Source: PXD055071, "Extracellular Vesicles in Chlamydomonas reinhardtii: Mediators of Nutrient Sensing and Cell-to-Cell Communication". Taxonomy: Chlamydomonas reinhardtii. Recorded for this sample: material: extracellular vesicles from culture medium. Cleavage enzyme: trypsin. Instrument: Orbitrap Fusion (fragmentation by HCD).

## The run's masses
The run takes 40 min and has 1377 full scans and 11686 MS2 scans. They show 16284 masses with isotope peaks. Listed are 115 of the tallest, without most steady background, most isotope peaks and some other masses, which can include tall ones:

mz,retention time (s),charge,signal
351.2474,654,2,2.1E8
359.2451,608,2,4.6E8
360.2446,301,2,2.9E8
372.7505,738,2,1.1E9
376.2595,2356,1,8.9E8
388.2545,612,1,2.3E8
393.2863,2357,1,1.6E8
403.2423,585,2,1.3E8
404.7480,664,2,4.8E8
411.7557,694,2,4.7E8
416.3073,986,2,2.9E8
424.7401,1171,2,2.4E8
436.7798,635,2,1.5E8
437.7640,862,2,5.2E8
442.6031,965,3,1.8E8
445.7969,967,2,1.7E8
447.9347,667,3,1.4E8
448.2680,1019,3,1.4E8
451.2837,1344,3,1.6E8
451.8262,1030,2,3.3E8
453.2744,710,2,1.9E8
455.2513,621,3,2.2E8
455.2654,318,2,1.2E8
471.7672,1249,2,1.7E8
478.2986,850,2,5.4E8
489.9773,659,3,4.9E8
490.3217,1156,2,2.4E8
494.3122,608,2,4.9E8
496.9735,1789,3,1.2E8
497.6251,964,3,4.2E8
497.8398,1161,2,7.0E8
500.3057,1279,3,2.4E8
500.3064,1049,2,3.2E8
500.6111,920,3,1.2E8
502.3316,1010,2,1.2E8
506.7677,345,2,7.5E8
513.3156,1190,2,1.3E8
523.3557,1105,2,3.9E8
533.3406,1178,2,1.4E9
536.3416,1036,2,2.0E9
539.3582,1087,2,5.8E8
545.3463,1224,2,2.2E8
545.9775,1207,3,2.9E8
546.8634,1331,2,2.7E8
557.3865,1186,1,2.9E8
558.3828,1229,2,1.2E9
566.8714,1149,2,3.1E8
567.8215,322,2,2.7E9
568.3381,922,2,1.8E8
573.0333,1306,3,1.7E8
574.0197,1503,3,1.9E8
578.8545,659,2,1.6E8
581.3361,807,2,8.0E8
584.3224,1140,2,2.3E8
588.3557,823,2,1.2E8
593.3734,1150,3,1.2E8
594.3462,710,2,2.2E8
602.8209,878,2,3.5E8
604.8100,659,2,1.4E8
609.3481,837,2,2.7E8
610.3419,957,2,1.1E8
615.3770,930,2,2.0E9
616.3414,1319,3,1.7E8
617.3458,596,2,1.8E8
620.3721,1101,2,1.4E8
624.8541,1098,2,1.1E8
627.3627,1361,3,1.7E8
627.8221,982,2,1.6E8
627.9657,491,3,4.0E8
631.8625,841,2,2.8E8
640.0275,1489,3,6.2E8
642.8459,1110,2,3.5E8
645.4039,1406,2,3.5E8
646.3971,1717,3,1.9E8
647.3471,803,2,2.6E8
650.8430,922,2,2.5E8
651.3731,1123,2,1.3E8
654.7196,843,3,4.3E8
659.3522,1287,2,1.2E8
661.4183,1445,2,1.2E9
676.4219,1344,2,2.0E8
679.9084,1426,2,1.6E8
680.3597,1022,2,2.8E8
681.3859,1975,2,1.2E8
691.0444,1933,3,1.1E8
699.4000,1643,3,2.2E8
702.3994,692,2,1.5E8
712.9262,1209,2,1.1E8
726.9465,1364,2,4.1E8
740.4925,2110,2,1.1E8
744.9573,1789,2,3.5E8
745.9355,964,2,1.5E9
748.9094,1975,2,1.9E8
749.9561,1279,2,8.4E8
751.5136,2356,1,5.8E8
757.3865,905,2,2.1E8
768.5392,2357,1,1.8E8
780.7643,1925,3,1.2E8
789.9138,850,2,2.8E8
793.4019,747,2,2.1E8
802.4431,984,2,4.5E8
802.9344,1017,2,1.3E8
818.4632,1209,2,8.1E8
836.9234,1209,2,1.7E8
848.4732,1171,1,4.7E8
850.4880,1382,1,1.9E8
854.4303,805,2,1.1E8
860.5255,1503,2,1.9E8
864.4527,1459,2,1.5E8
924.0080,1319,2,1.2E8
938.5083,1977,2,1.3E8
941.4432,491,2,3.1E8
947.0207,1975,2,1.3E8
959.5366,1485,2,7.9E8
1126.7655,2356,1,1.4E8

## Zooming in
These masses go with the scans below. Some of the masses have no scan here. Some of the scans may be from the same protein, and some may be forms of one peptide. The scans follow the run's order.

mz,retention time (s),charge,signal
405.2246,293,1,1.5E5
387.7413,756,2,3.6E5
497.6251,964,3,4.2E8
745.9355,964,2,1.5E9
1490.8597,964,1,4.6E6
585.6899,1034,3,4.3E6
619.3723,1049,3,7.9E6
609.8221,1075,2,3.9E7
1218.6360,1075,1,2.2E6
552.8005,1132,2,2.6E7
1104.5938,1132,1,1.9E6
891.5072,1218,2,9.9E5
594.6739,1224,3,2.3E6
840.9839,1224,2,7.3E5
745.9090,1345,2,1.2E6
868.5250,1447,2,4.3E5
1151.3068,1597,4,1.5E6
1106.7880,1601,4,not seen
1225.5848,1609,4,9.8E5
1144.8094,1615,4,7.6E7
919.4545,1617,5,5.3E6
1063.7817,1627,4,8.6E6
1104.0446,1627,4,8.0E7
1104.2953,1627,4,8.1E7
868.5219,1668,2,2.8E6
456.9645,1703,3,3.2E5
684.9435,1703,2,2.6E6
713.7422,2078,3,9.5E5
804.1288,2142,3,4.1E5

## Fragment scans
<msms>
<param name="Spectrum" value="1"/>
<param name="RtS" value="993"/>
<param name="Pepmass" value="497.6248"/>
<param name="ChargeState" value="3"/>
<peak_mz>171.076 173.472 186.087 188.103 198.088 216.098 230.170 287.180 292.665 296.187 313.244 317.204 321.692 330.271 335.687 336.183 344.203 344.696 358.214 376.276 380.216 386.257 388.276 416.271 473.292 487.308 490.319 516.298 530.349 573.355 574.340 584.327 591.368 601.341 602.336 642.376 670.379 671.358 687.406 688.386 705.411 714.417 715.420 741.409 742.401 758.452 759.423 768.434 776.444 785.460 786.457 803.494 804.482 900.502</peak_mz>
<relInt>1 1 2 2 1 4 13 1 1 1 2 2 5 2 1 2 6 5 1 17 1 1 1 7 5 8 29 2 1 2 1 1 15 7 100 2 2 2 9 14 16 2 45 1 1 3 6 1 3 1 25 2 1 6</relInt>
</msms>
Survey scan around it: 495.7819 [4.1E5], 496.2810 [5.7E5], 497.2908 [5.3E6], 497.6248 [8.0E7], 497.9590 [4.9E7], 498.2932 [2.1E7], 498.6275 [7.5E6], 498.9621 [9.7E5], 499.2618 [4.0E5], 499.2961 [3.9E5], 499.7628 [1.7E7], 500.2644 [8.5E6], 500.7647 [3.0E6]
ID: [TMT6plex]-SVADLANTNK[TMT6plex], 0.99
Marked peaks: 186.09 is int AN, 188.10 is int NT-CO, 198.09 is int NT-H2O, 216.10 is int NT, 230.17 is intact tag, 287.18 is y3-H2O 2+, 296.19 is y3 2+, 317.20 is b1, 344.20 is y4-H2O 2+, 344.70 is y4-NH3 2+, 376.28 is y1, 380.22 is y5-NH3 2+, 388.28 is a2, 416.27 is b2, 473.29 is y2-NH3, 487.31 is b3, 490.32 is y2, 573.36 is y3-H2O, 574.34 is y3-NH3, 584.33 is b4-H2O, 591.37 is y3, 602.34 is b4, 687.41 is y4-H2O, 688.39 is y4-NH3, 705.41 is y4, 715.42 is b5, 759.42 is y5-NH3, 776.44 is y5, 786.46 is b6, 900.50 is b7

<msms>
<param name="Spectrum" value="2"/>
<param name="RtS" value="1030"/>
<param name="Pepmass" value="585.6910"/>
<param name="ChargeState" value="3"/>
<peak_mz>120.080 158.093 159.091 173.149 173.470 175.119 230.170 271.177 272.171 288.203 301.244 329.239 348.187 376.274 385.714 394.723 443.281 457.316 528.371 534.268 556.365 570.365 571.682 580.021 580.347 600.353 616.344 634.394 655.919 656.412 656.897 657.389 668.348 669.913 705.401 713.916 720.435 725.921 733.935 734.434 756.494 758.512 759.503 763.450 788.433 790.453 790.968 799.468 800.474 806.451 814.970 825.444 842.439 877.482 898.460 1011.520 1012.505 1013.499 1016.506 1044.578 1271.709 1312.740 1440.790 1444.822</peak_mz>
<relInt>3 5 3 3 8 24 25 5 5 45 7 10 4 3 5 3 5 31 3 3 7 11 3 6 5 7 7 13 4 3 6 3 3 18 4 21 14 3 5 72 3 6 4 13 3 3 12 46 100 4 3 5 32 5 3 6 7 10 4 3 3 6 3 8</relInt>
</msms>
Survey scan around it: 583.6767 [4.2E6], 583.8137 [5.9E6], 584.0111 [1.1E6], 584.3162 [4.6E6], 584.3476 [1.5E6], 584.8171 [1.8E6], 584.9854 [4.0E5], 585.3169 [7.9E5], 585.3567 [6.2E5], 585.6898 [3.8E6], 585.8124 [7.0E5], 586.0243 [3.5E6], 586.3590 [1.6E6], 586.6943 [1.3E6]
ID: [TMT6plex]-VNIK[TMT6plex]PEQAELR, 0.99
Marked peaks: 158.09 is y1-NH3, 175.12 is y1, 230.17 is intact tag, 271.18 is y2-NH3, 288.20 is y2, 301.24 is a1, 329.24 is b1, 443.28 is b2, 457.32 is b4 2+, 528.37 is a3, 556.37 is b3, 570.37 is b6 2+, 580.02 is precursor-NH3 3+, 600.35 is y8 2+, 616.34 is y5, 634.39 is b7 2+, 656.90 is y9 2+, 669.91 is b8 2+, 705.40 is y10-NH3 2+, 713.92 is y10 2+, 725.92 is b9-NH3 2+, 734.43 is b9 2+, 842.44 is y7

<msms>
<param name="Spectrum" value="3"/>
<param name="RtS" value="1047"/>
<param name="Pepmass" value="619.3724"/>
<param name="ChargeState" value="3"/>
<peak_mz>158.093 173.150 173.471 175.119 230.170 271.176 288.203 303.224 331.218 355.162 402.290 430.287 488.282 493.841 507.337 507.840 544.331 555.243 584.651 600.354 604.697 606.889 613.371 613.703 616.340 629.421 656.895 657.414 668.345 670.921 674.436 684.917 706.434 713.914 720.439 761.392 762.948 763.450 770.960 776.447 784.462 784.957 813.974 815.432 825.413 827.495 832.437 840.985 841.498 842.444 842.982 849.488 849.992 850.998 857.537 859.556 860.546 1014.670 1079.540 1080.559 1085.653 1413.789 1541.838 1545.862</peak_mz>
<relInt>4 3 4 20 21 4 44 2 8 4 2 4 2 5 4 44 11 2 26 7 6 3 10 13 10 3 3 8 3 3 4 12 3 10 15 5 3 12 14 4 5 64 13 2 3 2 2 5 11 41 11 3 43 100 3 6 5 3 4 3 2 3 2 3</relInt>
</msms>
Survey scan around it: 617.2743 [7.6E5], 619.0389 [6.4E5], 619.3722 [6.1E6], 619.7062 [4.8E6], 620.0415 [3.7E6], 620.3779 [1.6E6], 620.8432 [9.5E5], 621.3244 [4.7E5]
Relative to scan 2, the neutral mass is about 101.04 Da heavier. The peaks in common include scan 2's y1, y2, y5, y7, y8 2+, y9 2+ and y10 2+. Shifted by that mass, divided by the ion's charge: that scan's b1 to 430.29 (b2 here), b2 to 544.33 (b3 here), b3 to 657.41 (b4 here), b4 2+ to 507.84 (b5 2+ here), b7 2+ to 684.92 (b8 2+ here).
ID: [TMT6plex]-TVNIK[TMT6plex]PEQAELR, 0.99
Marked peaks: 158.09 is y1-NH3, 175.12 is y1, 230.17 is intact tag, 271.18 is y2-NH3, 288.20 is y2, 303.22 is a1, 331.22 is b1, 355.16 is int PEQ, 402.29 is a2, 430.29 is b2, 488.28 is y4, 507.84 is b5 2+, 544.33 is b3, 555.24 is int PEQAE, 600.35 is y8 2+, 613.37 is precursor-H2O 3+, 613.70 is precursor-NH3 3+, 616.34 is y5, 629.42 is a4, 656.90 is y9 2+, 657.41 is b4, 684.92 is b8 2+, 713.91 is y10 2+, 720.44 is b9 2+, 763.45 is y11 2+, 776.45 is b10-NH3 2+, 784.96 is b10 2+, 825.41 is y7-NH3, 841.50 is b11 2+, 842.44 is y7, 1014.67 is b5

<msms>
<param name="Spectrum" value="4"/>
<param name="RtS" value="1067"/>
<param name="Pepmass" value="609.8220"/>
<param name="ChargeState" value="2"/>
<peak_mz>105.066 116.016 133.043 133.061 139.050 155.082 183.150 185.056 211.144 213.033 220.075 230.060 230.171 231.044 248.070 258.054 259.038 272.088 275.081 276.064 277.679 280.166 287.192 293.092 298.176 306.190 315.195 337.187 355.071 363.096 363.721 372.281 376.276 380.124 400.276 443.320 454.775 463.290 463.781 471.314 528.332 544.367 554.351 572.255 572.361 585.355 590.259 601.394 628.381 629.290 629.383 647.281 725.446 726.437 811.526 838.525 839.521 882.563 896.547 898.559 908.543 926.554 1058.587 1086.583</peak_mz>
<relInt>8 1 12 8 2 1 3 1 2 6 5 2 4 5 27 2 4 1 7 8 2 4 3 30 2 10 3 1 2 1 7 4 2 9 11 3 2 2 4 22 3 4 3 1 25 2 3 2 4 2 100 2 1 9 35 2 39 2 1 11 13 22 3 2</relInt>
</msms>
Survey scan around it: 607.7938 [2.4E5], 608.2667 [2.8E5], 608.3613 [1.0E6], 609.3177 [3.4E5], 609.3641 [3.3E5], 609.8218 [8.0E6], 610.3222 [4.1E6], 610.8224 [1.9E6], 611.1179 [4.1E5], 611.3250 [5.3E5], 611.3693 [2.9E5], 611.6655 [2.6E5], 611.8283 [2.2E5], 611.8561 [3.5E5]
ID: [TMT6plex]-GLATGPLSC[Carbamidomethyl]N, 0.99
Marked peaks: 133.04 is imm(C(cam)), 133.06 is y1, 155.08 is int GP, 183.15 is int PL-CO, 211.14 is int PL, 220.08 is int SC[Carbamidomethyl]-CO, 230.06 is int SC[Carbamidomethyl]-H2O, 230.17 is intact tag, 248.07 is int SC[Carbamidomethyl], 275.08 is y2-H2O, 276.06 is y2-NH3, 280.17 is int PLS-H2O, 287.19 is b1, 293.09 is y2, 298.18 is int PLS, 363.10 is y3-NH3, 372.28 is a2, 380.12 is y3, 400.28 is b2, 443.32 is a3, 471.31 is b3, 544.37 is a4, 554.35 is b4-H2O, 572.26 is y5-H2O, 572.36 is b4, 590.26 is y5, 629.38 is b5, 647.28 is y6, 726.44 is b6, 811.53 is a7, 839.52 is b7, 898.56 is a8, 908.54 is b8-H2O, 926.55 is b8, 1058.59 is a9, 1086.58 is b9

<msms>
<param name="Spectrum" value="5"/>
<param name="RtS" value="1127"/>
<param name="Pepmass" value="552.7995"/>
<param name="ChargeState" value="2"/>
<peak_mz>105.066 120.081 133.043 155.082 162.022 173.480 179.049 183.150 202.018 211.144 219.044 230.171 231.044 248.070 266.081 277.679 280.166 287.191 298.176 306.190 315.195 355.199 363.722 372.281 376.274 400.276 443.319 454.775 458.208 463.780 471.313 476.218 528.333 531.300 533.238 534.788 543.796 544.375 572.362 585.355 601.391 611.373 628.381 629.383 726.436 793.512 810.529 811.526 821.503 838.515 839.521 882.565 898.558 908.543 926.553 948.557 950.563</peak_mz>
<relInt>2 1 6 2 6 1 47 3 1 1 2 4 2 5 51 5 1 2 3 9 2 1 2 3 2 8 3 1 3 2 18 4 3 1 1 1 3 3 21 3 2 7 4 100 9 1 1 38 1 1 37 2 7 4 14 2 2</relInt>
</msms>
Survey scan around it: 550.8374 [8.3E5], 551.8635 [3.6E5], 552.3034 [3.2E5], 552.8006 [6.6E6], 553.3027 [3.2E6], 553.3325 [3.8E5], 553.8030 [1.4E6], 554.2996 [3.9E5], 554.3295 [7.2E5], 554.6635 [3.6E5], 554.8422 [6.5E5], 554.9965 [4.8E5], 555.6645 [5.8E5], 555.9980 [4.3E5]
Relative to scan 4, this peptide measures about 114.05 Da lighter. Shared peaks include that scan's b1, b2, b3, b4, b5, b6, b7 and b8. Shifted by that mass: scan 4's y2 to 179.05 (y1 here), y3 to 266.08 (y2 here), y5 to 476.22 (y4 here), y6 to 533.24 (y5 here).
ID: [TMT6plex]-GLATGPLSC[Carbamidomethyl], 0.99
Marked peaks: 133.04 is imm(C(cam)), 155.08 is int GP, 179.05 is y1, 183.15 is int PL-CO, 211.14 is int PL, 230.17 is intact tag, 248.07 is y2-H2O, 266.08 is y2, 280.17 is int PLS-H2O, 287.19 is b1, 298.18 is int PLS, 355.20 is int GPLS, 372.28 is a2, 400.28 is b2, 443.32 is a3, 458.21 is y4-H2O, 471.31 is b3, 476.22 is y4, 533.24 is y5, 543.80 is precursor-H2O 2+, 572.36 is b4, 601.39 is a5, 611.37 is b5-H2O, 629.38 is b5, 726.44 is b6, 811.53 is a7, 821.50 is b7-H2O, 839.52 is b7, 898.56 is a8, 908.54 is b8-H2O, 926.55 is b8

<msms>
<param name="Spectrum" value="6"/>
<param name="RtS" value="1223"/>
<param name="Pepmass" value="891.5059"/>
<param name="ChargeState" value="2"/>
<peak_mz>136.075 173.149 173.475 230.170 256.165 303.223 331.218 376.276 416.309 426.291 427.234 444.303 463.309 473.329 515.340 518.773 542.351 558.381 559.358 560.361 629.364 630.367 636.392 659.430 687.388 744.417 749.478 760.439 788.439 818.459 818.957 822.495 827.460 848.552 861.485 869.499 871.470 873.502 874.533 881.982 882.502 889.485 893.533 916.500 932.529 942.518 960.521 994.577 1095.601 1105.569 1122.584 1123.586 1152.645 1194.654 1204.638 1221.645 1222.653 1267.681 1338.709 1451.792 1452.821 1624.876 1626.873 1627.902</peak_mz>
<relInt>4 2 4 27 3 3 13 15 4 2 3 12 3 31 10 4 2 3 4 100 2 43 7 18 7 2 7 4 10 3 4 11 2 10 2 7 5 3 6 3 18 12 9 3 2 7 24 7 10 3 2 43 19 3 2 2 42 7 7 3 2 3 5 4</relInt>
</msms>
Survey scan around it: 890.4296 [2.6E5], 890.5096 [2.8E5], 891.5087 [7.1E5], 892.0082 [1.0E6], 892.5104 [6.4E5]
ID: [TMT6plex]-TLADGTTAYVPSK[TMT6plex], 0.99
Marked peaks: 136.08 is imm(Y), 230.17 is intact tag, 303.22 is a1, 331.22 is b1, 376.28 is y1, 416.31 is a2, 426.29 is b2-H2O, 444.30 is b2, 463.31 is y2, 515.34 is b3, 542.35 is y3-H2O, 560.36 is y3, 630.37 is b4, 659.43 is y4, 687.39 is b5, 760.44 is a6, 788.44 is b6, 822.50 is y5, 861.49 is a7, 871.47 is b7-H2O, 882.50 is precursor-H2O 2+, 889.49 is b7, 893.53 is y6, 932.53 is a8, 942.52 is b8-H2O, 960.52 is b8, 994.58 is y7, 1105.57 is b9-H2O, 1123.59 is b9, 1152.65 is y9, 1194.65 is a10, 1204.64 is b10-H2O, 1222.65 is b10, 1267.68 is y10, 1338.71 is y11, 1451.79 is y12

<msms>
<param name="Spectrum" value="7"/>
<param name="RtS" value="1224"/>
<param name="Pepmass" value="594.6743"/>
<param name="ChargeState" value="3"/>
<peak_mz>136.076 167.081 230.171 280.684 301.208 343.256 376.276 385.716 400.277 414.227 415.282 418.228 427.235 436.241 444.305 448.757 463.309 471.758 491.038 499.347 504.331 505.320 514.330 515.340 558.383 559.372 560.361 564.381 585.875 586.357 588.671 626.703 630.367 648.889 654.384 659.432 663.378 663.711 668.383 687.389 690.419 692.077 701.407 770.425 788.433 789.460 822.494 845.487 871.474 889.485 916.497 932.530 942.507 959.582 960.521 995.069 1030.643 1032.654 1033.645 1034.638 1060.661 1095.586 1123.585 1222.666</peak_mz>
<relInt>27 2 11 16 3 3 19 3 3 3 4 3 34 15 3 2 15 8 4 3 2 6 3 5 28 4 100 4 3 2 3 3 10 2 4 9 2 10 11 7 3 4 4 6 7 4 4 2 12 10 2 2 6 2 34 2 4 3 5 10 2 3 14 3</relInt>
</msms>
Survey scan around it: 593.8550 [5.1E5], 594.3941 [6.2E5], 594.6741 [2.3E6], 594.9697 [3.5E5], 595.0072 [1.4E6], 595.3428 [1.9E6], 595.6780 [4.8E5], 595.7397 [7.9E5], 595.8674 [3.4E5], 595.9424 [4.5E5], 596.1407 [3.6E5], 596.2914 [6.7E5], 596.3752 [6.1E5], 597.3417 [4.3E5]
Same neutral mass as scan 6, in a different charge state and at about the same time. The peaks in common include that scan's b7, b8, b9, y1, y2, y3, y4 and y5.
ID: [TMT6plex]-TLADGTTAYVPSK[TMT6plex], 0.99
Marked peaks: 136.08 is imm(Y), 230.17 is intact tag, 280.68 is y3 2+, 376.28 is y1, 444.31 is b2, 463.31 is y2, 515.34 is b3, 560.36 is y3, 588.67 is precursor-H2O 3+, 630.37 is b4, 659.43 is y4, 687.39 is b5, 770.43 is b6-H2O, 788.43 is b6, 822.49 is y5, 871.47 is b7-H2O, 889.49 is b7, 932.53 is a8, 942.51 is b8-H2O, 960.52 is b8, 1095.59 is a9, 1123.59 is b9

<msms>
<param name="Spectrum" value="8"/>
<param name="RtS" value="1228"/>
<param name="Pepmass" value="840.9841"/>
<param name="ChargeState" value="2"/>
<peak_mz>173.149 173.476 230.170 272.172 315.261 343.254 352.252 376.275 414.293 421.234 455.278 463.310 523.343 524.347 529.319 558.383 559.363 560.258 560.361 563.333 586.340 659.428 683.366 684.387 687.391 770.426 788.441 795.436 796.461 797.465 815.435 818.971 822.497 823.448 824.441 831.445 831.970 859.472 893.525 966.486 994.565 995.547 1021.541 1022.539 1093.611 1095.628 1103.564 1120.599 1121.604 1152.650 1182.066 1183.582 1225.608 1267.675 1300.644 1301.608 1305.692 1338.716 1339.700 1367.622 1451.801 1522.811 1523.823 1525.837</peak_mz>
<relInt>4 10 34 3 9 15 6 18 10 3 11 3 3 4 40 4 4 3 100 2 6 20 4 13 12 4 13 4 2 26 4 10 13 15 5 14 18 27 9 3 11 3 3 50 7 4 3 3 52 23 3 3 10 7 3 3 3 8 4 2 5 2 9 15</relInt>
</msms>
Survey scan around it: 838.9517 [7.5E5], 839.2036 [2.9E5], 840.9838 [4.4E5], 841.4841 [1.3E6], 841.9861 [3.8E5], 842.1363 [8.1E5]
Against scan 6, this peptide measures about 101.04 Da lighter. The peaks in common include that scan's y3, y4, y5, y6, y7, y9, y10 and y11. Moved by the same mass: that scan's b2 to 343.25 (b1 here), b3 to 414.29 (b2 here), b4 to 529.32 (b3 here), b5 to 586.34 (b4 here), b6 to 687.39 (b5 here).
ID: [TMT6plex]-LADGTTAYVPSK[TMT6plex], 0.99
Marked peaks: 230.17 is intact tag, 315.26 is a1, 343.25 is b1, 376.28 is y1, 414.29 is b2, 463.31 is y2, 529.32 is b3, 560.36 is y3, 586.34 is b4, 659.43 is y4, 687.39 is b5, 770.43 is b6-H2O, 788.44 is b6, 822.50 is y5, 831.97 is precursor-H2O 2+, 859.47 is b7, 893.53 is y6, 994.57 is y7, 1022.54 is b8, 1093.61 is a9, 1095.63 is y8, 1121.60 is b9, 1152.65 is y9, 1267.68 is y10, 1305.69 is b11, 1338.72 is y11

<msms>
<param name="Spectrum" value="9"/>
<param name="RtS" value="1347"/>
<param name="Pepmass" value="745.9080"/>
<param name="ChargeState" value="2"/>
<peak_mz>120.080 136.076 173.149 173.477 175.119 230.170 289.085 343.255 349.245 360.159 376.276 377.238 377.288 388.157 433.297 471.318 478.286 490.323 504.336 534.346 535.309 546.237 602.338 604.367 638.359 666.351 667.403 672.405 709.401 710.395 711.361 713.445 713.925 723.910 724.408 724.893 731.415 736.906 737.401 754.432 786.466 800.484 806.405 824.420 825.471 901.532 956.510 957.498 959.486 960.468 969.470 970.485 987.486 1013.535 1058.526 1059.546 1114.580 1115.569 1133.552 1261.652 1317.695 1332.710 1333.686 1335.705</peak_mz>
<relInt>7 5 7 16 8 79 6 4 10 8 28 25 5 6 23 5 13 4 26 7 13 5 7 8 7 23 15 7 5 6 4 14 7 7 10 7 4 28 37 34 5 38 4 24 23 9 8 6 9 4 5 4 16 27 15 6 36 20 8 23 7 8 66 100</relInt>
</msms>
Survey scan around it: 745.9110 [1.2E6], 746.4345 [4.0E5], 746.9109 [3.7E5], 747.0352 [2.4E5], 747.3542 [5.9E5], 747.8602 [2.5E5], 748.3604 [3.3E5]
ID: [TMT6plex]-FTGMASYAGK[TMT6plex], 0.99
Marked peaks: 120.08 is imm(F), 136.08 is imm(Y), 230.17 is intact tag, 349.25 is a1, 376.28 is y1, 377.24 is b1, 433.30 is y2, 478.29 is b2, 504.34 is y3, 535.31 is b3, 638.36 is a4, 666.35 is b4, 667.40 is y4, 736.91 is precursor-H2O 2+, 737.40 is precursor-NH3 2+, 754.43 is y5, 806.41 is b6-H2O, 824.42 is b6, 825.47 is y6, 956.51 is y7, 959.49 is a7, 969.47 is b7-H2O, 987.49 is b7, 1013.54 is y8, 1058.53 is b8, 1114.58 is y9

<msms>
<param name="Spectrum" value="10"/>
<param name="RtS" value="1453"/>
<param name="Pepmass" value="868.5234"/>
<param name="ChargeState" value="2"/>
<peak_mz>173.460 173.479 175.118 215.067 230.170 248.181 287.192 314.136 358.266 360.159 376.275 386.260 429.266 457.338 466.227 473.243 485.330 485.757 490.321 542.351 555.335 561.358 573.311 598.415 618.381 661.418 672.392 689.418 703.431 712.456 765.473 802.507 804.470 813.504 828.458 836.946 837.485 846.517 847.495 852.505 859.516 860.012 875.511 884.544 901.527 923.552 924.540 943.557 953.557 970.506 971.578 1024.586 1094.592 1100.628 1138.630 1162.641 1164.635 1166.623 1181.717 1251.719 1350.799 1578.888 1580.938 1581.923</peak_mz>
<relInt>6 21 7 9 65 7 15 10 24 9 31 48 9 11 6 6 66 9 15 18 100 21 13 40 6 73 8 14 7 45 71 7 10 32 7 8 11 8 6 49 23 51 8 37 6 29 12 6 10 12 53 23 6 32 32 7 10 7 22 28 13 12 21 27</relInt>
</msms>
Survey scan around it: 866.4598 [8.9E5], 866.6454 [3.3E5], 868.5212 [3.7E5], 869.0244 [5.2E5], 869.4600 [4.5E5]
ID: no reliable match

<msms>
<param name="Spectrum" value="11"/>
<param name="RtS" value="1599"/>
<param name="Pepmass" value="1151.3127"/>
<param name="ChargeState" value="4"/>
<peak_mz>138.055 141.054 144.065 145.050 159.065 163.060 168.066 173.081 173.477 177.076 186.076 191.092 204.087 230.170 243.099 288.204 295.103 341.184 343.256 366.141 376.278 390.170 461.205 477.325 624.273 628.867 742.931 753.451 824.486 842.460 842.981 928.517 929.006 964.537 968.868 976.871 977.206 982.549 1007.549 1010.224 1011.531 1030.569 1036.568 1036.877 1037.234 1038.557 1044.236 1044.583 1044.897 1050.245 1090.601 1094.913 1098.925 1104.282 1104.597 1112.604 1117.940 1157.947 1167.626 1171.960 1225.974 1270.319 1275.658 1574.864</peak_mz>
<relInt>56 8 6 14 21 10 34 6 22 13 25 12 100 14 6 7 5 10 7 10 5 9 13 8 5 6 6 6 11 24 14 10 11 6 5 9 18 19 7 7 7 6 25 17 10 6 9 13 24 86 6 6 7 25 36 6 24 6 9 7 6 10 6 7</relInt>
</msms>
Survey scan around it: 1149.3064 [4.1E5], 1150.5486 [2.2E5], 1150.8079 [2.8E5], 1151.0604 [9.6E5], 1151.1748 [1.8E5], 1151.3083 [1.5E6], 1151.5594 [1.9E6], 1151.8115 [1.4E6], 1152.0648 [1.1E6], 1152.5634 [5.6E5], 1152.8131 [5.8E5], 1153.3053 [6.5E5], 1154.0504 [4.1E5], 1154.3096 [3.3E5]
ID: no peptide assigned

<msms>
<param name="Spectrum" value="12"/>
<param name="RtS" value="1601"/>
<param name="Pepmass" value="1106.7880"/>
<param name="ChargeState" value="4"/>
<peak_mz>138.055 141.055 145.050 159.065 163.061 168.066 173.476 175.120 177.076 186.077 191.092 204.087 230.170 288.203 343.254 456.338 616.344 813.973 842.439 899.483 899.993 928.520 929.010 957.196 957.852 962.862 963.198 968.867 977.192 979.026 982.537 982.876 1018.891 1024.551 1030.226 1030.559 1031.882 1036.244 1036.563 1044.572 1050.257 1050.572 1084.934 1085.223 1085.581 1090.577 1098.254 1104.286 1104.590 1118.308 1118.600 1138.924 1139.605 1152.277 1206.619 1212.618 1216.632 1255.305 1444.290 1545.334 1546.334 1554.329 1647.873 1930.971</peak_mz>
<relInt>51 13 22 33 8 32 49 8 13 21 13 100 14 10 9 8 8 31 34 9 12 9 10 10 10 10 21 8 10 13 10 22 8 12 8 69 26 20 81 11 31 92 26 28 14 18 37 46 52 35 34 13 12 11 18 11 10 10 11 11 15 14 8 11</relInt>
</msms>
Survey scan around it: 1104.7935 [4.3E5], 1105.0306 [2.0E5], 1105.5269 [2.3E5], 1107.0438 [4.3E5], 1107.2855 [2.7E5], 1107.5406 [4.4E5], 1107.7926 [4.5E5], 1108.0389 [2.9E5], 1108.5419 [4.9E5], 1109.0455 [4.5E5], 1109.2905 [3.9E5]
ID: [TMT6plex]-LLSAGNFSAGDTVNIK[TMT6plex]PEQAELR plus an N-glycan near 1534 Da; its composition is open, taking the precursor as the M+2 isotope peak, 0.90
Marked peaks: 138.06 is HexNAc fragment oxonium, 168.07 is HexNAc-2H2O oxonium, 175.12 is y1, 186.08 is HexNAc-H2O oxonium, 204.09 is HexNAc oxonium, 230.17 is intact tag, 288.20 is y2, 343.25 is b1, 456.34 is b2, 616.34 is y5, 813.97 is y12 2+, 842.44 is y7, 899.99 is y14 2+, 979.03 is y16 2+, 1546.33 is Y1 2+, 1647.87 is Y2 2+

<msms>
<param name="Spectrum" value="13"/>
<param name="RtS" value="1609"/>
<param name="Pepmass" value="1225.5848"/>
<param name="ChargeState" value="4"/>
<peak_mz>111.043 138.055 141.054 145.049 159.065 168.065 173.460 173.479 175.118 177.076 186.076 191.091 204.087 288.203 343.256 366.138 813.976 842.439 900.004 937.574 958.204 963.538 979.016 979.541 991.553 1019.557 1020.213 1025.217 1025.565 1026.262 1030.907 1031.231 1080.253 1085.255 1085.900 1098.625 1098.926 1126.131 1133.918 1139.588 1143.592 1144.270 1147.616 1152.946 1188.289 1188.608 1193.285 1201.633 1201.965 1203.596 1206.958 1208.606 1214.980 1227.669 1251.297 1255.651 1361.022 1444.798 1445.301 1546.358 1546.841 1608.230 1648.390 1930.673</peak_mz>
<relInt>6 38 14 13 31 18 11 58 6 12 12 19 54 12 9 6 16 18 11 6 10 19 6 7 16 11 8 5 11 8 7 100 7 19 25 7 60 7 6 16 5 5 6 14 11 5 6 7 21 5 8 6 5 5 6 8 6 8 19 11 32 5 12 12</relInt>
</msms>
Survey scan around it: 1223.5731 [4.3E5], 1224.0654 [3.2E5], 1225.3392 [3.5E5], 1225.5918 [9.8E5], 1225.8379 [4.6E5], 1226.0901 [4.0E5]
ID: [TMT6plex]-LLSAGNFSAGDTVNIK[TMT6plex]PEQAELR plus an N-glycan near 2011 Da; its composition is open, 0.90
Marked peaks: 138.06 is HexNAc fragment oxonium, 168.07 is HexNAc-2H2O oxonium, 175.12 is y1, 186.08 is HexNAc-H2O oxonium, 204.09 is HexNAc oxonium, 288.20 is y2, 343.26 is b1, 366.14 is HexHexNAc oxonium, 813.98 is y12 2+, 842.44 is y7, 900.00 is y14 2+, 963.54 is Y0 3+, 979.02 is y16 2+, 1019.56 is b8, 1031.23 is Y1 3+, 1098.93 is Y2 3+, 1147.62 is b10, 1152.95 is Y3 3+, 1206.96 is Y4 3+, 1208.61 is y21-NH3 2+, 1227.67 is b20-H2O 2+, 1444.80 is Y0 2+, 1445.30 is Y0 2+ isotope, 1546.36 is Y1 2+

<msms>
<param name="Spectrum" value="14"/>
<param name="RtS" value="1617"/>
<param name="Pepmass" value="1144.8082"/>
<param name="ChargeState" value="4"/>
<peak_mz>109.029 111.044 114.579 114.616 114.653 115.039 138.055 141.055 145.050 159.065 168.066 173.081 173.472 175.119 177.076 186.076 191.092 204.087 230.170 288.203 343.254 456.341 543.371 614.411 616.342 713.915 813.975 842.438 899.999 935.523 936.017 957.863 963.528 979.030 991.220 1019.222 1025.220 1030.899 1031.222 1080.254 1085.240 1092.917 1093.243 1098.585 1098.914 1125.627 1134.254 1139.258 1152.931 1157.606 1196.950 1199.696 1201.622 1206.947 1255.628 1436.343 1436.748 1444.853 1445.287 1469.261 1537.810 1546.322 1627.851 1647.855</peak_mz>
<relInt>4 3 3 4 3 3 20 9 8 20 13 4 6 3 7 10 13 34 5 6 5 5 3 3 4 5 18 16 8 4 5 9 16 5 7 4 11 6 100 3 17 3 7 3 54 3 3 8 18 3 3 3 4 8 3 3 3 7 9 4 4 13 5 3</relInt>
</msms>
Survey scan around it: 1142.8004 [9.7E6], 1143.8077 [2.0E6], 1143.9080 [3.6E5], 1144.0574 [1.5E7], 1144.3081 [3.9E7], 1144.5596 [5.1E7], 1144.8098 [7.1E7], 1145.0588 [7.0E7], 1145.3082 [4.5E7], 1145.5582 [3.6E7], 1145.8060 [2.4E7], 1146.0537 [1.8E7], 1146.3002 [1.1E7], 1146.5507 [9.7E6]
ID: [TMT6plex]-LLSAGNFSAGDTVNIK[TMT6plex]PEQAELR, glycosylated (about 1687 Da of glycan, composition uncertain), taking the precursor as the M+1 isotope peak, 0.90
Marked peaks: 138.06 is HexNAc fragment oxonium, 168.07 is HexNAc-2H2O oxonium, 175.12 is y1, 186.08 is HexNAc-H2O oxonium, 204.09 is HexNAc oxonium, 230.17 is intact tag, 288.20 is y2, 343.25 is b1, 456.34 is b2, 543.37 is b3, 614.41 is b4, 616.34 is y5, 713.92 is y10 2+, 813.98 is y12 2+, 842.44 is y7, 900.00 is y14 2+, 935.52 is y15 2+, 936.02 is y15 2+ isotope, 963.53 is Y0 3+, 979.03 is y16 2+, 1031.22 is Y1 3+, 1098.91 is Y2 3+, 1152.93 is Y3 3+, 1199.70 is y8, 1206.95 is Y4 3+

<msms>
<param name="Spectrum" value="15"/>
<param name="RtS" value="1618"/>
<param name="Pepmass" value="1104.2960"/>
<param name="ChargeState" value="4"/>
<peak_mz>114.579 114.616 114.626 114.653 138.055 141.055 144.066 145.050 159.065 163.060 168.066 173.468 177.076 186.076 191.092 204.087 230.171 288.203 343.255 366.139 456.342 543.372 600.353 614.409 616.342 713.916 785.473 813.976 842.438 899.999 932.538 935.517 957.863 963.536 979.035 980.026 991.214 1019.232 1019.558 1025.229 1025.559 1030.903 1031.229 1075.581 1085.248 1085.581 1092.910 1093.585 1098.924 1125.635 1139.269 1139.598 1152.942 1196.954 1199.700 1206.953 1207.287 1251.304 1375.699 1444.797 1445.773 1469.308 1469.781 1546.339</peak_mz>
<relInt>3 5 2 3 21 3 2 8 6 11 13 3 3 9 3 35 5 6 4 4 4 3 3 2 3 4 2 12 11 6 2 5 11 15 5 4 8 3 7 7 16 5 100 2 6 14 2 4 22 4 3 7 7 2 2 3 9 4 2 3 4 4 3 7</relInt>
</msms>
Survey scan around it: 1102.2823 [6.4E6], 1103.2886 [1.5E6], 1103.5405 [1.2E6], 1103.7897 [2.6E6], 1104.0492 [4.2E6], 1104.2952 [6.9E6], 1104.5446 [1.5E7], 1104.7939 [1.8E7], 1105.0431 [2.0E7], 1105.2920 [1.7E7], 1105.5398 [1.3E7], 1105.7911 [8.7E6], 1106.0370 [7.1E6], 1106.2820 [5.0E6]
ID: [TMT6plex]-LLSAGNFSAGDTVNIK[TMT6plex]PEQAELR carrying about 1525 Da of N-glycan of unsettled composition, taking the precursor as the M+1 isotope peak, 0.90
Marked peaks: 138.06 is HexNAc fragment oxonium, 144.07 is HexNAc fragment oxonium, 168.07 is HexNAc-2H2O oxonium, 186.08 is HexNAc-H2O oxonium, 204.09 is HexNAc oxonium, 230.17 is intact tag, 288.20 is y2, 343.26 is b1, 366.14 is HexHexNAc oxonium, 456.34 is b2, 543.37 is b3, 600.35 is y8 2+, 614.41 is b4, 616.34 is y5, 713.92 is y10 2+, 785.47 is b6, 813.98 is y12 2+, 842.44 is y7, 900.00 is y14 2+, 932.54 is b7, 935.52 is y15 2+, 963.54 is Y0 3+, 979.04 is y16 2+, 1031.23 is Y1 3+, 1098.92 is Y2 3+, 1152.94 is Y3 3+, 1199.70 is y8, 1206.95 is Y4 3+, 1207.29 is Y4 3+ isotope, 1444.80 is Y0 2+, 1546.34 is Y1 2+

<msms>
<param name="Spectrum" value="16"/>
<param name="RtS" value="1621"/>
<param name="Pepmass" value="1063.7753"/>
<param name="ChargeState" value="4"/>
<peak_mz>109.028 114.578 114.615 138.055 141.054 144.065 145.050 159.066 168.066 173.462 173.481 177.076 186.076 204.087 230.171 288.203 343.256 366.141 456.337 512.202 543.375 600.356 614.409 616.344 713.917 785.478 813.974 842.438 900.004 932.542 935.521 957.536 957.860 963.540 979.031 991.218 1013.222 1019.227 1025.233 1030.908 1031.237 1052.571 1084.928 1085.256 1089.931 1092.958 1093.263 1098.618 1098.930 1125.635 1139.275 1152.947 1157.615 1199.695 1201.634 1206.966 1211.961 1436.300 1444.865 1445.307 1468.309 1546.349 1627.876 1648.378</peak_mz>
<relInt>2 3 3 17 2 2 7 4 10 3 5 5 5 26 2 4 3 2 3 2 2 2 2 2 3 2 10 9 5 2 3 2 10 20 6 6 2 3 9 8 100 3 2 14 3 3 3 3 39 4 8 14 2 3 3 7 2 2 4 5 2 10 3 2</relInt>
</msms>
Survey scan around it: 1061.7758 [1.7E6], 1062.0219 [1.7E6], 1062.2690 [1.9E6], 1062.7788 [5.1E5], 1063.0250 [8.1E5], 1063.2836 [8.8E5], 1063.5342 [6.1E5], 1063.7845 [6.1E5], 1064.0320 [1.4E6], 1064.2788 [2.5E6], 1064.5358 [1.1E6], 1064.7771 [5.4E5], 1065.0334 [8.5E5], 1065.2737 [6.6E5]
ID: [TMT6plex]-LLSAGN[Glycan:HexNAc2Hex5Fuc1]FSAGDTVNIK[TMT6plex]PEQAELR selected as M+1, 0.90
Marked peaks: 138.06 is HexNAc fragment oxonium, 144.07 is HexNAc fragment oxonium, 168.07 is HexNAc-2H2O oxonium, 186.08 is HexNAc-H2O oxonium, 204.09 is HexNAc oxonium, 230.17 is intact tag, 288.20 is y2, 343.26 is b1, 366.14 is HexHexNAc oxonium, 456.34 is b2, 512.20 is HexHexNAcFuc oxonium, 543.38 is b3, 600.36 is y8 2+, 614.41 is b4, 616.34 is y5, 713.92 is y10 2+, 785.48 is b6, 813.97 is y12 2+, 842.44 is y7, 900.00 is y14 2+, 932.54 is b7, 935.52 is y15 2+, 963.54 is Y0 3+, 979.03 is y16 2+, 1031.24 is Y1 3+, 1052.57 is y17 2+, 1098.93 is Y2 3+, 1152.95 is Y3 3+, 1199.70 is y8, 1206.97 is Y4 3+, 1546.35 is Y1 2+

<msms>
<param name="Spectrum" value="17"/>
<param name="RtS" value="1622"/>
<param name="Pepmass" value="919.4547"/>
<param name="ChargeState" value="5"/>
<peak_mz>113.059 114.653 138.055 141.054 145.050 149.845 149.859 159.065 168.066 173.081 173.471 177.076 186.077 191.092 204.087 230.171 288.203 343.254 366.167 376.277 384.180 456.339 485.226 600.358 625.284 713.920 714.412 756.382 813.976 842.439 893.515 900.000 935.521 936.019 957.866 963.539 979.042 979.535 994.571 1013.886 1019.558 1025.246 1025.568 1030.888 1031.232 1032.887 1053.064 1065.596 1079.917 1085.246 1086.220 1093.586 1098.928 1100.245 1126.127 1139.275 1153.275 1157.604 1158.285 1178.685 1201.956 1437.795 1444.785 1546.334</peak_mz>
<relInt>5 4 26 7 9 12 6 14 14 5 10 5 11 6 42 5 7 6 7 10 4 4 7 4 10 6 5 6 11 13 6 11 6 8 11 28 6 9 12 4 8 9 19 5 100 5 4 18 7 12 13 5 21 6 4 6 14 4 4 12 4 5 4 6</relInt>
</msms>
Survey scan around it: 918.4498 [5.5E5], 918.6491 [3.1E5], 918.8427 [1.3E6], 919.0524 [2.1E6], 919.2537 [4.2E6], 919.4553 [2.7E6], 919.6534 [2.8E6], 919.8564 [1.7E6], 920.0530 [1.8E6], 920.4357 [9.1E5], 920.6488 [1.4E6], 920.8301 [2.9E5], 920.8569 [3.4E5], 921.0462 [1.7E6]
ID: [TMT6plex]-LLSAGNFSAGDTVNIK[TMT6plex]PEQAELR, glycosylated (about 1705 Da of glycan, composition uncertain), 0.90
Marked peaks: 138.06 is HexNAc fragment oxonium, 168.07 is HexNAc-2H2O oxonium, 186.08 is HexNAc-H2O oxonium, 204.09 is HexNAc oxonium, 230.17 is intact tag, 288.20 is y2, 343.25 is b1, 456.34 is b2, 600.36 is y8 2+, 713.92 is y10 2+, 813.98 is y12 2+, 842.44 is y7, 900.00 is y14 2+, 935.52 is y15 2+, 936.02 is y15 2+ isotope, 963.54 is Y0 3+, 979.04 is y16 2+, 1019.56 is b8, 1031.23 is Y1 3+, 1098.93 is Y2 3+, 1444.79 is b13-H2O, 1546.33 is Y1 2+

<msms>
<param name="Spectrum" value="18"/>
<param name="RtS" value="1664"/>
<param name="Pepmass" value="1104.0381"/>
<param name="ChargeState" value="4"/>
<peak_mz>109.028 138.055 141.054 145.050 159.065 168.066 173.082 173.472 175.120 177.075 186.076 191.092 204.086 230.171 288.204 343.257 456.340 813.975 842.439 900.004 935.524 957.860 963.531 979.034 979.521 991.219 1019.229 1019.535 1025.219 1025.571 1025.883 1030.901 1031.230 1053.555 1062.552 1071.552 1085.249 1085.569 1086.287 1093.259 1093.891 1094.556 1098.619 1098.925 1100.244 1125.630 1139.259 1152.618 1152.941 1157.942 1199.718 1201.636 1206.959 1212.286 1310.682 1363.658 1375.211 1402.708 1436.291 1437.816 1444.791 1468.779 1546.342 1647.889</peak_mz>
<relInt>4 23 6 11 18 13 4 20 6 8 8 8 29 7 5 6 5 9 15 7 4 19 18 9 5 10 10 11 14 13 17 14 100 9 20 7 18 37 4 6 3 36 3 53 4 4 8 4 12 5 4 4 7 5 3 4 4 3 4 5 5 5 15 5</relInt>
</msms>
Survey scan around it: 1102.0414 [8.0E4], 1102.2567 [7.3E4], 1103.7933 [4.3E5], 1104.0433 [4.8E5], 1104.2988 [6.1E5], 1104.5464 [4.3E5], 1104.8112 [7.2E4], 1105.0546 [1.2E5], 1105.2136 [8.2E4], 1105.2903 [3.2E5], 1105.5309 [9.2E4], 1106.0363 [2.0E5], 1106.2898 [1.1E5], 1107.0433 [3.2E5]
ID: [TMT6plex]-LLSAGNFSAGDTVNIK[TMT6plex]PEQAELR with an N-glycan of about 1525 Da, composition not settled, 0.90
Marked peaks: 138.06 is HexNAc fragment oxonium, 168.07 is HexNAc-2H2O oxonium, 175.12 is y1, 186.08 is HexNAc-H2O oxonium, 204.09 is HexNAc oxonium, 230.17 is intact tag, 288.20 is y2, 343.26 is b1, 456.34 is b2, 813.98 is y12 2+, 842.44 is y7, 900.00 is y14 2+, 935.52 is y15 2+, 963.53 is Y0 3+, 979.03 is y16 2+, 1031.23 is Y1 3+, 1098.93 is Y2 3+, 1152.94 is Y3 3+, 1206.96 is Y4 3+, 1546.34 is Y1 2+, 1647.89 is Y2 2+

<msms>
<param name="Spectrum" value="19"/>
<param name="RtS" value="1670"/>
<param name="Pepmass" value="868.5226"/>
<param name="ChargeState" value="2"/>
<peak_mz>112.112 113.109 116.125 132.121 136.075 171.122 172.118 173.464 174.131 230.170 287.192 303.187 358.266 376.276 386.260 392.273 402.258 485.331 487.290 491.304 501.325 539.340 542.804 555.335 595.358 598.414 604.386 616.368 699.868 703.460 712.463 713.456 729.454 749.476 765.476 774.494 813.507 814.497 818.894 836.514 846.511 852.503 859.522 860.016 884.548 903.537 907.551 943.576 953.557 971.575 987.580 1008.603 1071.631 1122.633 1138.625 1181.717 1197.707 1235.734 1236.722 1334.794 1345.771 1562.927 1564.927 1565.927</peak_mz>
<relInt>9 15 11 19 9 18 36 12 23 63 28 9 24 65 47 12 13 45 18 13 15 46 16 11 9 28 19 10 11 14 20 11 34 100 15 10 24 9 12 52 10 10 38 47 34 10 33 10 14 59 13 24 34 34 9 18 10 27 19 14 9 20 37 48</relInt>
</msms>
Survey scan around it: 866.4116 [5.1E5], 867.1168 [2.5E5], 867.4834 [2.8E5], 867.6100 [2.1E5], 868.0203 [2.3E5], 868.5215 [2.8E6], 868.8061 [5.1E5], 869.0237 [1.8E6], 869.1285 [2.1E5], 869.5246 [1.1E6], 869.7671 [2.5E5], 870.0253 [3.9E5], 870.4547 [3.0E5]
ID: [TMT6plex]-GVVLNTASP[Oxidation]IYK[TMT6plex], 0.75
Marked peaks: 136.08 is imm(Y), 230.17 is intact tag, 287.19 is b1, 358.27 is a2, 376.28 is y1, 386.26 is b2, 485.33 is b3, 539.34 is y2, 598.41 is b4, 712.46 is b5, 765.48 is y4, 813.51 is b6, 852.50 is y5, 859.52 is precursor-H2O 2+, 860.02 is precursor-NH3 2+, 884.55 is b7, 943.58 is a8, 953.56 is b8-H2O, 971.58 is b8, 1138.63 is y8, 1197.71 is b10

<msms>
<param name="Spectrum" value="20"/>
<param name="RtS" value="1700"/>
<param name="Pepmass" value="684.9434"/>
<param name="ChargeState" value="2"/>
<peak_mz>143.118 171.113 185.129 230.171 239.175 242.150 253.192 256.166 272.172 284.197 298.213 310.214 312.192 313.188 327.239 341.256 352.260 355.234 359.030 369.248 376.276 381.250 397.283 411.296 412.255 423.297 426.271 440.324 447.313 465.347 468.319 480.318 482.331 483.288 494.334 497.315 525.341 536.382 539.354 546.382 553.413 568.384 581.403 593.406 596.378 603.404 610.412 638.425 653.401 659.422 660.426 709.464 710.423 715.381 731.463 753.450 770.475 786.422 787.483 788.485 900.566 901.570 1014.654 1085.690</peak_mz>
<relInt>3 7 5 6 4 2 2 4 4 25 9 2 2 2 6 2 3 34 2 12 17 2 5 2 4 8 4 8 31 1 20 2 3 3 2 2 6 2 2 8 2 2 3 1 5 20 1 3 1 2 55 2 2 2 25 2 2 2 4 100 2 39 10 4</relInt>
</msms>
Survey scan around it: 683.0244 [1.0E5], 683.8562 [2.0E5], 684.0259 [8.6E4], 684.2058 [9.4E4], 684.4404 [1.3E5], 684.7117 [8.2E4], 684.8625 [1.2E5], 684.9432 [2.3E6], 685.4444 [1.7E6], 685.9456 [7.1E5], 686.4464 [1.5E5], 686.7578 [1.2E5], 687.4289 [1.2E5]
ID: AVLALLGAGGVAK[TMT6plex], 0.99
Marked peaks: 143.12 is a2, 171.11 is b2, 185.13 is int LA, 230.17 is intact tag, 242.15 is int LGA, 284.20 is b3, 298.21 is int LAL, 327.24 is a4, 355.23 is b4, 376.28 is y1, 397.28 is int VLAL, 411.30 is int LALL, 440.32 is a5, 447.31 is y2, 468.32 is b5, 546.38 is y3, 553.41 is a6, 581.40 is b6, 603.40 is y4, 638.43 is b7, 660.43 is y5, 709.46 is b8, 731.46 is y6, 788.49 is y7, 901.57 is y8, 1014.65 is y9, 1085.69 is y10

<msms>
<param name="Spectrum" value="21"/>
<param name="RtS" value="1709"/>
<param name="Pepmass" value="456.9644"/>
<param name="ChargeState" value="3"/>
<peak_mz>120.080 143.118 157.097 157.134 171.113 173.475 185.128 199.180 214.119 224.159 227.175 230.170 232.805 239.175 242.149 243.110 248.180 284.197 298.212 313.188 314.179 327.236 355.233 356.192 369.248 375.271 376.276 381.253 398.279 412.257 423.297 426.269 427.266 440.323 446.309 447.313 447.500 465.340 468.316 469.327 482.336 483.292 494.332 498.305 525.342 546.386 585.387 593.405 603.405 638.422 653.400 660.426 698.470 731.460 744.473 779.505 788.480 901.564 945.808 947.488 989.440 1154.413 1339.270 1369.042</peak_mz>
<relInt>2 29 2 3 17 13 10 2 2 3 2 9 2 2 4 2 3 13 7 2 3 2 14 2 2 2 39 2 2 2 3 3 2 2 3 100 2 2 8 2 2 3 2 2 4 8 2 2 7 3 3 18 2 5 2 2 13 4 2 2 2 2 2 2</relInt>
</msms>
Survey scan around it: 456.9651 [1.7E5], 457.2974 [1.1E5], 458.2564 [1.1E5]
Same neutral mass as scan 20, in a different charge state and at about the same time. Recurring here: that scan's y1, y2, y3, y4, y5, y6, y7 and y8.
ID: AVLALLGAGGVAK[TMT6plex], 0.99
Marked peaks: 143.12 is a2, 157.10 is int GV, 157.13 is int LA-CO, 171.11 is b2, 185.13 is int LA, 199.18 is int LL-CO, 214.12 is int GGV, 224.16 is y2 2+, 227.18 is int LL, 230.17 is intact tag, 242.15 is int LGA, 243.11 is int GAGG, 284.20 is b3, 298.21 is int LAL, 327.24 is a4, 355.23 is b4, 376.28 is y1, 440.32 is a5, 447.31 is y2, 468.32 is b5, 546.39 is y3, 585.39 is y4-H2O, 603.41 is y4, 638.42 is b7, 660.43 is y5, 731.46 is y6, 788.48 is y7, 901.56 is y8

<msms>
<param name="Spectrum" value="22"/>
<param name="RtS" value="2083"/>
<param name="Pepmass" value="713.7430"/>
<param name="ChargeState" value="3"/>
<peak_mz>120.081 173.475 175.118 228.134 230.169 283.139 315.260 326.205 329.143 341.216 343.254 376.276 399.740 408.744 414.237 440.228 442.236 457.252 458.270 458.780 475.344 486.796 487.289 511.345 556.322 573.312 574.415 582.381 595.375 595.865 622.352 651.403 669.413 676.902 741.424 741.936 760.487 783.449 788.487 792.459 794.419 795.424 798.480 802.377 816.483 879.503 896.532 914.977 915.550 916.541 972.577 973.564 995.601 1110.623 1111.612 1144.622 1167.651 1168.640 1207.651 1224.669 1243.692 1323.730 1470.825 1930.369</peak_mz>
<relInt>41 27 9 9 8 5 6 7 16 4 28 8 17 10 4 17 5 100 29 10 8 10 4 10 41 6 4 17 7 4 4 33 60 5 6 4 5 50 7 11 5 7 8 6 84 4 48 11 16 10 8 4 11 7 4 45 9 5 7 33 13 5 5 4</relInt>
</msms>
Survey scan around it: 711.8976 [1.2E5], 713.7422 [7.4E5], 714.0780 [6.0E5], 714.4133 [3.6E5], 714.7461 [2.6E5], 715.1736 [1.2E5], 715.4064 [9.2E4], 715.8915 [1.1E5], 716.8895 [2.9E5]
ID: [TMT6plex]-IPAASFVGGDVLNIVPGQR, 0.99
Marked peaks: 120.08 is imm(F), 175.12 is y1, 228.13 is int LN, 230.17 is intact tag, 283.14 is int PGQ, 315.26 is a1, 329.14 is int VGGD, 341.22 is int LNI, 343.25 is b1, 440.23 is y4-NH3, 457.25 is y4, 511.35 is b3, 556.32 is y5, 582.38 is b4, 651.40 is b5-H2O, 669.41 is b5, 783.45 is y7, 788.49 is a6, 798.48 is b6-H2O, 816.48 is b6, 879.50 is y8-NH3, 896.53 is y8, 915.55 is b7, 972.58 is b8, 995.60 is y9, 1110.62 is y10, 1144.62 is b10, 1167.65 is y11, 1207.65 is y12-NH3, 1224.67 is y12, 1243.69 is b11, 1323.73 is y13, 1470.83 is b13

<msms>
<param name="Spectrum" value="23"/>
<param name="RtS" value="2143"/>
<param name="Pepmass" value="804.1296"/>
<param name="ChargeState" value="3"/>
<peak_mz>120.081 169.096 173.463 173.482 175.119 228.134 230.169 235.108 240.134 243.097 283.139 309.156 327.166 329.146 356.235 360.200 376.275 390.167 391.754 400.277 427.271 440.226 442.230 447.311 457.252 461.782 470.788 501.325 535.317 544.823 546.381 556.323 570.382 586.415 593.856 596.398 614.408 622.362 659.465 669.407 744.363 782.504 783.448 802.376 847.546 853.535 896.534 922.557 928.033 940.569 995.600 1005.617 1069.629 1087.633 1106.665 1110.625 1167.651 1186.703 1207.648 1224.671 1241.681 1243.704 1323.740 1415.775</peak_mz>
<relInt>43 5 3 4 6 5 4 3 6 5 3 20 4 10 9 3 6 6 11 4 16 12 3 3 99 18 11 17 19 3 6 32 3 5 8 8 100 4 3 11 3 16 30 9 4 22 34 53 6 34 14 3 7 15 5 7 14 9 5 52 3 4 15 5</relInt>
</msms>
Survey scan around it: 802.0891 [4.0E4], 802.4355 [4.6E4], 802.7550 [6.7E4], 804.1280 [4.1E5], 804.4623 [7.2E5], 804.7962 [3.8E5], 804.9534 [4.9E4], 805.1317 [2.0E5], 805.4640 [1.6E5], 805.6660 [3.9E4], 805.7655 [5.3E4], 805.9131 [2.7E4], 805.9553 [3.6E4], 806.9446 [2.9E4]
Against scan 22, the neutral mass is about 271.16 Da heavier. Shared peaks include scan 22's y5, y7, y8, y9, y10, y11, y12 and y13. Shifted by that mass: scan 22's b1 to 614.41 (b4 here), b3 to 782.50 (b6 here), b4 to 853.54 (b7 here), b5 to 940.57 (b8 here), b6 to 1087.63 (b9 here).
ID: [TMT6plex]-AVTIPAASFVGGDVLNIVPGQR, 0.99
Marked peaks: 120.08 is imm(F), 169.10 is int PA, 175.12 is y1, 228.13 is int LN, 230.17 is intact tag, 235.11 is int SF, 240.13 is int PAA, 283.14 is int PGQ, 327.17 is int PAAS, 329.15 is int VGGD, 360.20 is y3, 400.28 is b2, 440.23 is y4-NH3, 442.23 is int DVLN, 457.25 is y4, 501.33 is b3, 556.32 is y5, 586.42 is a4, 596.40 is b4-H2O, 614.41 is b4, 669.41 is y6, 782.50 is b6, 783.45 is y7, 853.54 is b7, 896.53 is y8, 922.56 is b8-H2O, 940.57 is b8, 995.60 is y9, 1069.63 is b9-H2O, 1087.63 is b9, 1110.63 is y10, 1167.65 is y11, 1186.70 is b10, 1207.65 is y12-NH3, 1224.67 is y12, 1323.74 is y13, 1415.78 is b13

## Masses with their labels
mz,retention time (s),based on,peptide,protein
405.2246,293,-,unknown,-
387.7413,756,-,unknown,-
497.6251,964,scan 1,[TMT6plex]-SVADLANTNK[TMT6plex],Uncharacterized protein (A0A2K3DCH9)
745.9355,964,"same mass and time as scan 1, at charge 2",[TMT6plex]-SVADLANTNK[TMT6plex],Uncharacterized protein (A0A2K3DCH9)
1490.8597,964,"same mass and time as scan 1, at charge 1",[TMT6plex]-SVADLANTNK[TMT6plex],Uncharacterized protein (A0A2K3DCH9)
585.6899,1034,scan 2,[TMT6plex]-VNIK[TMT6plex]PEQAELR,Uncharacterized protein (A0A2K3DCH9)
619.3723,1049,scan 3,[TMT6plex]-TVNIK[TMT6plex]PEQAELR,Uncharacterized protein (A0A2K3DCH9)
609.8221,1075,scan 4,[TMT6plex]-GLATGPLSC[Carbamidomethyl]N,Uncharacterized protein (A0A2K3DCH9)
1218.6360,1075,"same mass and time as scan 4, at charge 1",[TMT6plex]-GLATGPLSC[Carbamidomethyl]N,Uncharacterized protein (A0A2K3DCH9)
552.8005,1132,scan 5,[TMT6plex]-GLATGPLSC[Carbamidomethyl],Uncharacterized protein (A0A2K3DCH9)
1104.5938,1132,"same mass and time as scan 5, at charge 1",[TMT6plex]-GLATGPLSC[Carbamidomethyl],Uncharacterized protein (A0A2K3DCH9)
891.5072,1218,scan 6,[TMT6plex]-TLADGTTAYVPSK[TMT6plex],Uncharacterized protein (A0A2K3DCH9)
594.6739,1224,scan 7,[TMT6plex]-TLADGTTAYVPSK[TMT6plex],Uncharacterized protein (A0A2K3DCH9)
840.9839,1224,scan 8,[TMT6plex]-LADGTTAYVPSK[TMT6plex],Uncharacterized protein (A0A2K3DCH9)
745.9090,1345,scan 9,[TMT6plex]-FTGMASYAGK[TMT6plex],Uncharacterized protein (A0A2K3DCH9)
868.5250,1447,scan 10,unknown,-
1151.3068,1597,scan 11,unknown,-
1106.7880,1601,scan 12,"[TMT6plex]-LLSAGNFSAGDTVNIK[TMT6plex]PEQAELR, glycosylated (about 1534 Da of glycan, composition uncertain), taking the precursor as the M+2 isotope peak",Uncharacterized protein (A0A2K3DCH9)
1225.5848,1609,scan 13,"[TMT6plex]-LLSAGNFSAGDTVNIK[TMT6plex]PEQAELR, glycosylated (about 2011 Da of glycan, composition uncertain)",Uncharacterized protein (A0A2K3DCH9)
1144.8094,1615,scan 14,"[TMT6plex]-LLSAGNFSAGDTVNIK[TMT6plex]PEQAELR carrying about 1687 Da of N-glycan of unsettled composition, taking the precursor as the M+1 isotope peak",Uncharacterized protein (A0A2K3DCH9)
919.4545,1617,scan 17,[TMT6plex]-LLSAGNFSAGDTVNIK[TMT6plex]PEQAELR carrying about 1705 Da of N-glycan of unsettled composition,Uncharacterized protein (A0A2K3DCH9)
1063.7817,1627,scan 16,[TMT6plex]-LLSAGN[Glycan:HexNAc2Hex5Fuc1]FSAGDTVNIK[TMT6plex]PEQAELR selected as M+1,Uncharacterized protein (A0A2K3DCH9)
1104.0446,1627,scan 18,[TMT6plex]-LLSAGNFSAGDTVNIK[TMT6plex]PEQAELR carrying about 1525 Da of N-glycan of unsettled composition,Uncharacterized protein (A0A2K3DCH9)
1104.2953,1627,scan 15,"[TMT6plex]-LLSAGNFSAGDTVNIK[TMT6plex]PEQAELR with an N-glycan of about 1525 Da, composition not settled, taking the precursor as the M+1 isotope peak",Uncharacterized protein (A0A2K3DCH9)
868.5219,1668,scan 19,[TMT6plex]-GVVLNTASP[Oxidation]IYK[TMT6plex] (uncertain),"Uncharacterized protein (A0A2K3DCH9), if the peptide is right"
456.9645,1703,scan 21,AVLALLGAGGVAK[TMT6plex],Uncharacterized protein (A0A2K3DCH9)
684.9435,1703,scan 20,AVLALLGAGGVAK[TMT6plex],Uncharacterized protein (A0A2K3DCH9)
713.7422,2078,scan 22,[TMT6plex]-IPAASFVGGDVLNIVPGQR,Uncharacterized protein (A0A2K3DCH9)
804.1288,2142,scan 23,[TMT6plex]-AVTIPAASFVGGDVLNIVPGQR,Uncharacterized protein (A0A2K3DCH9)

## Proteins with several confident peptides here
- Scans 1, 2, 3, 4, 5, 6, 7, 8, 9, 12, 13, 14, 15, 16, 17, 18, 20, 21, 22 and 23: 12 peptides of Uncharacterized protein (CHLRE_09g392867v5, A0A2K3DCH9). These scans cover residues 3721-3743, 3796-3808, 3823-3844, 3847-3859, 4002-4011, 4026-4035 and 4084-4093 of its 4389 residues. Scan 19 may belong here too.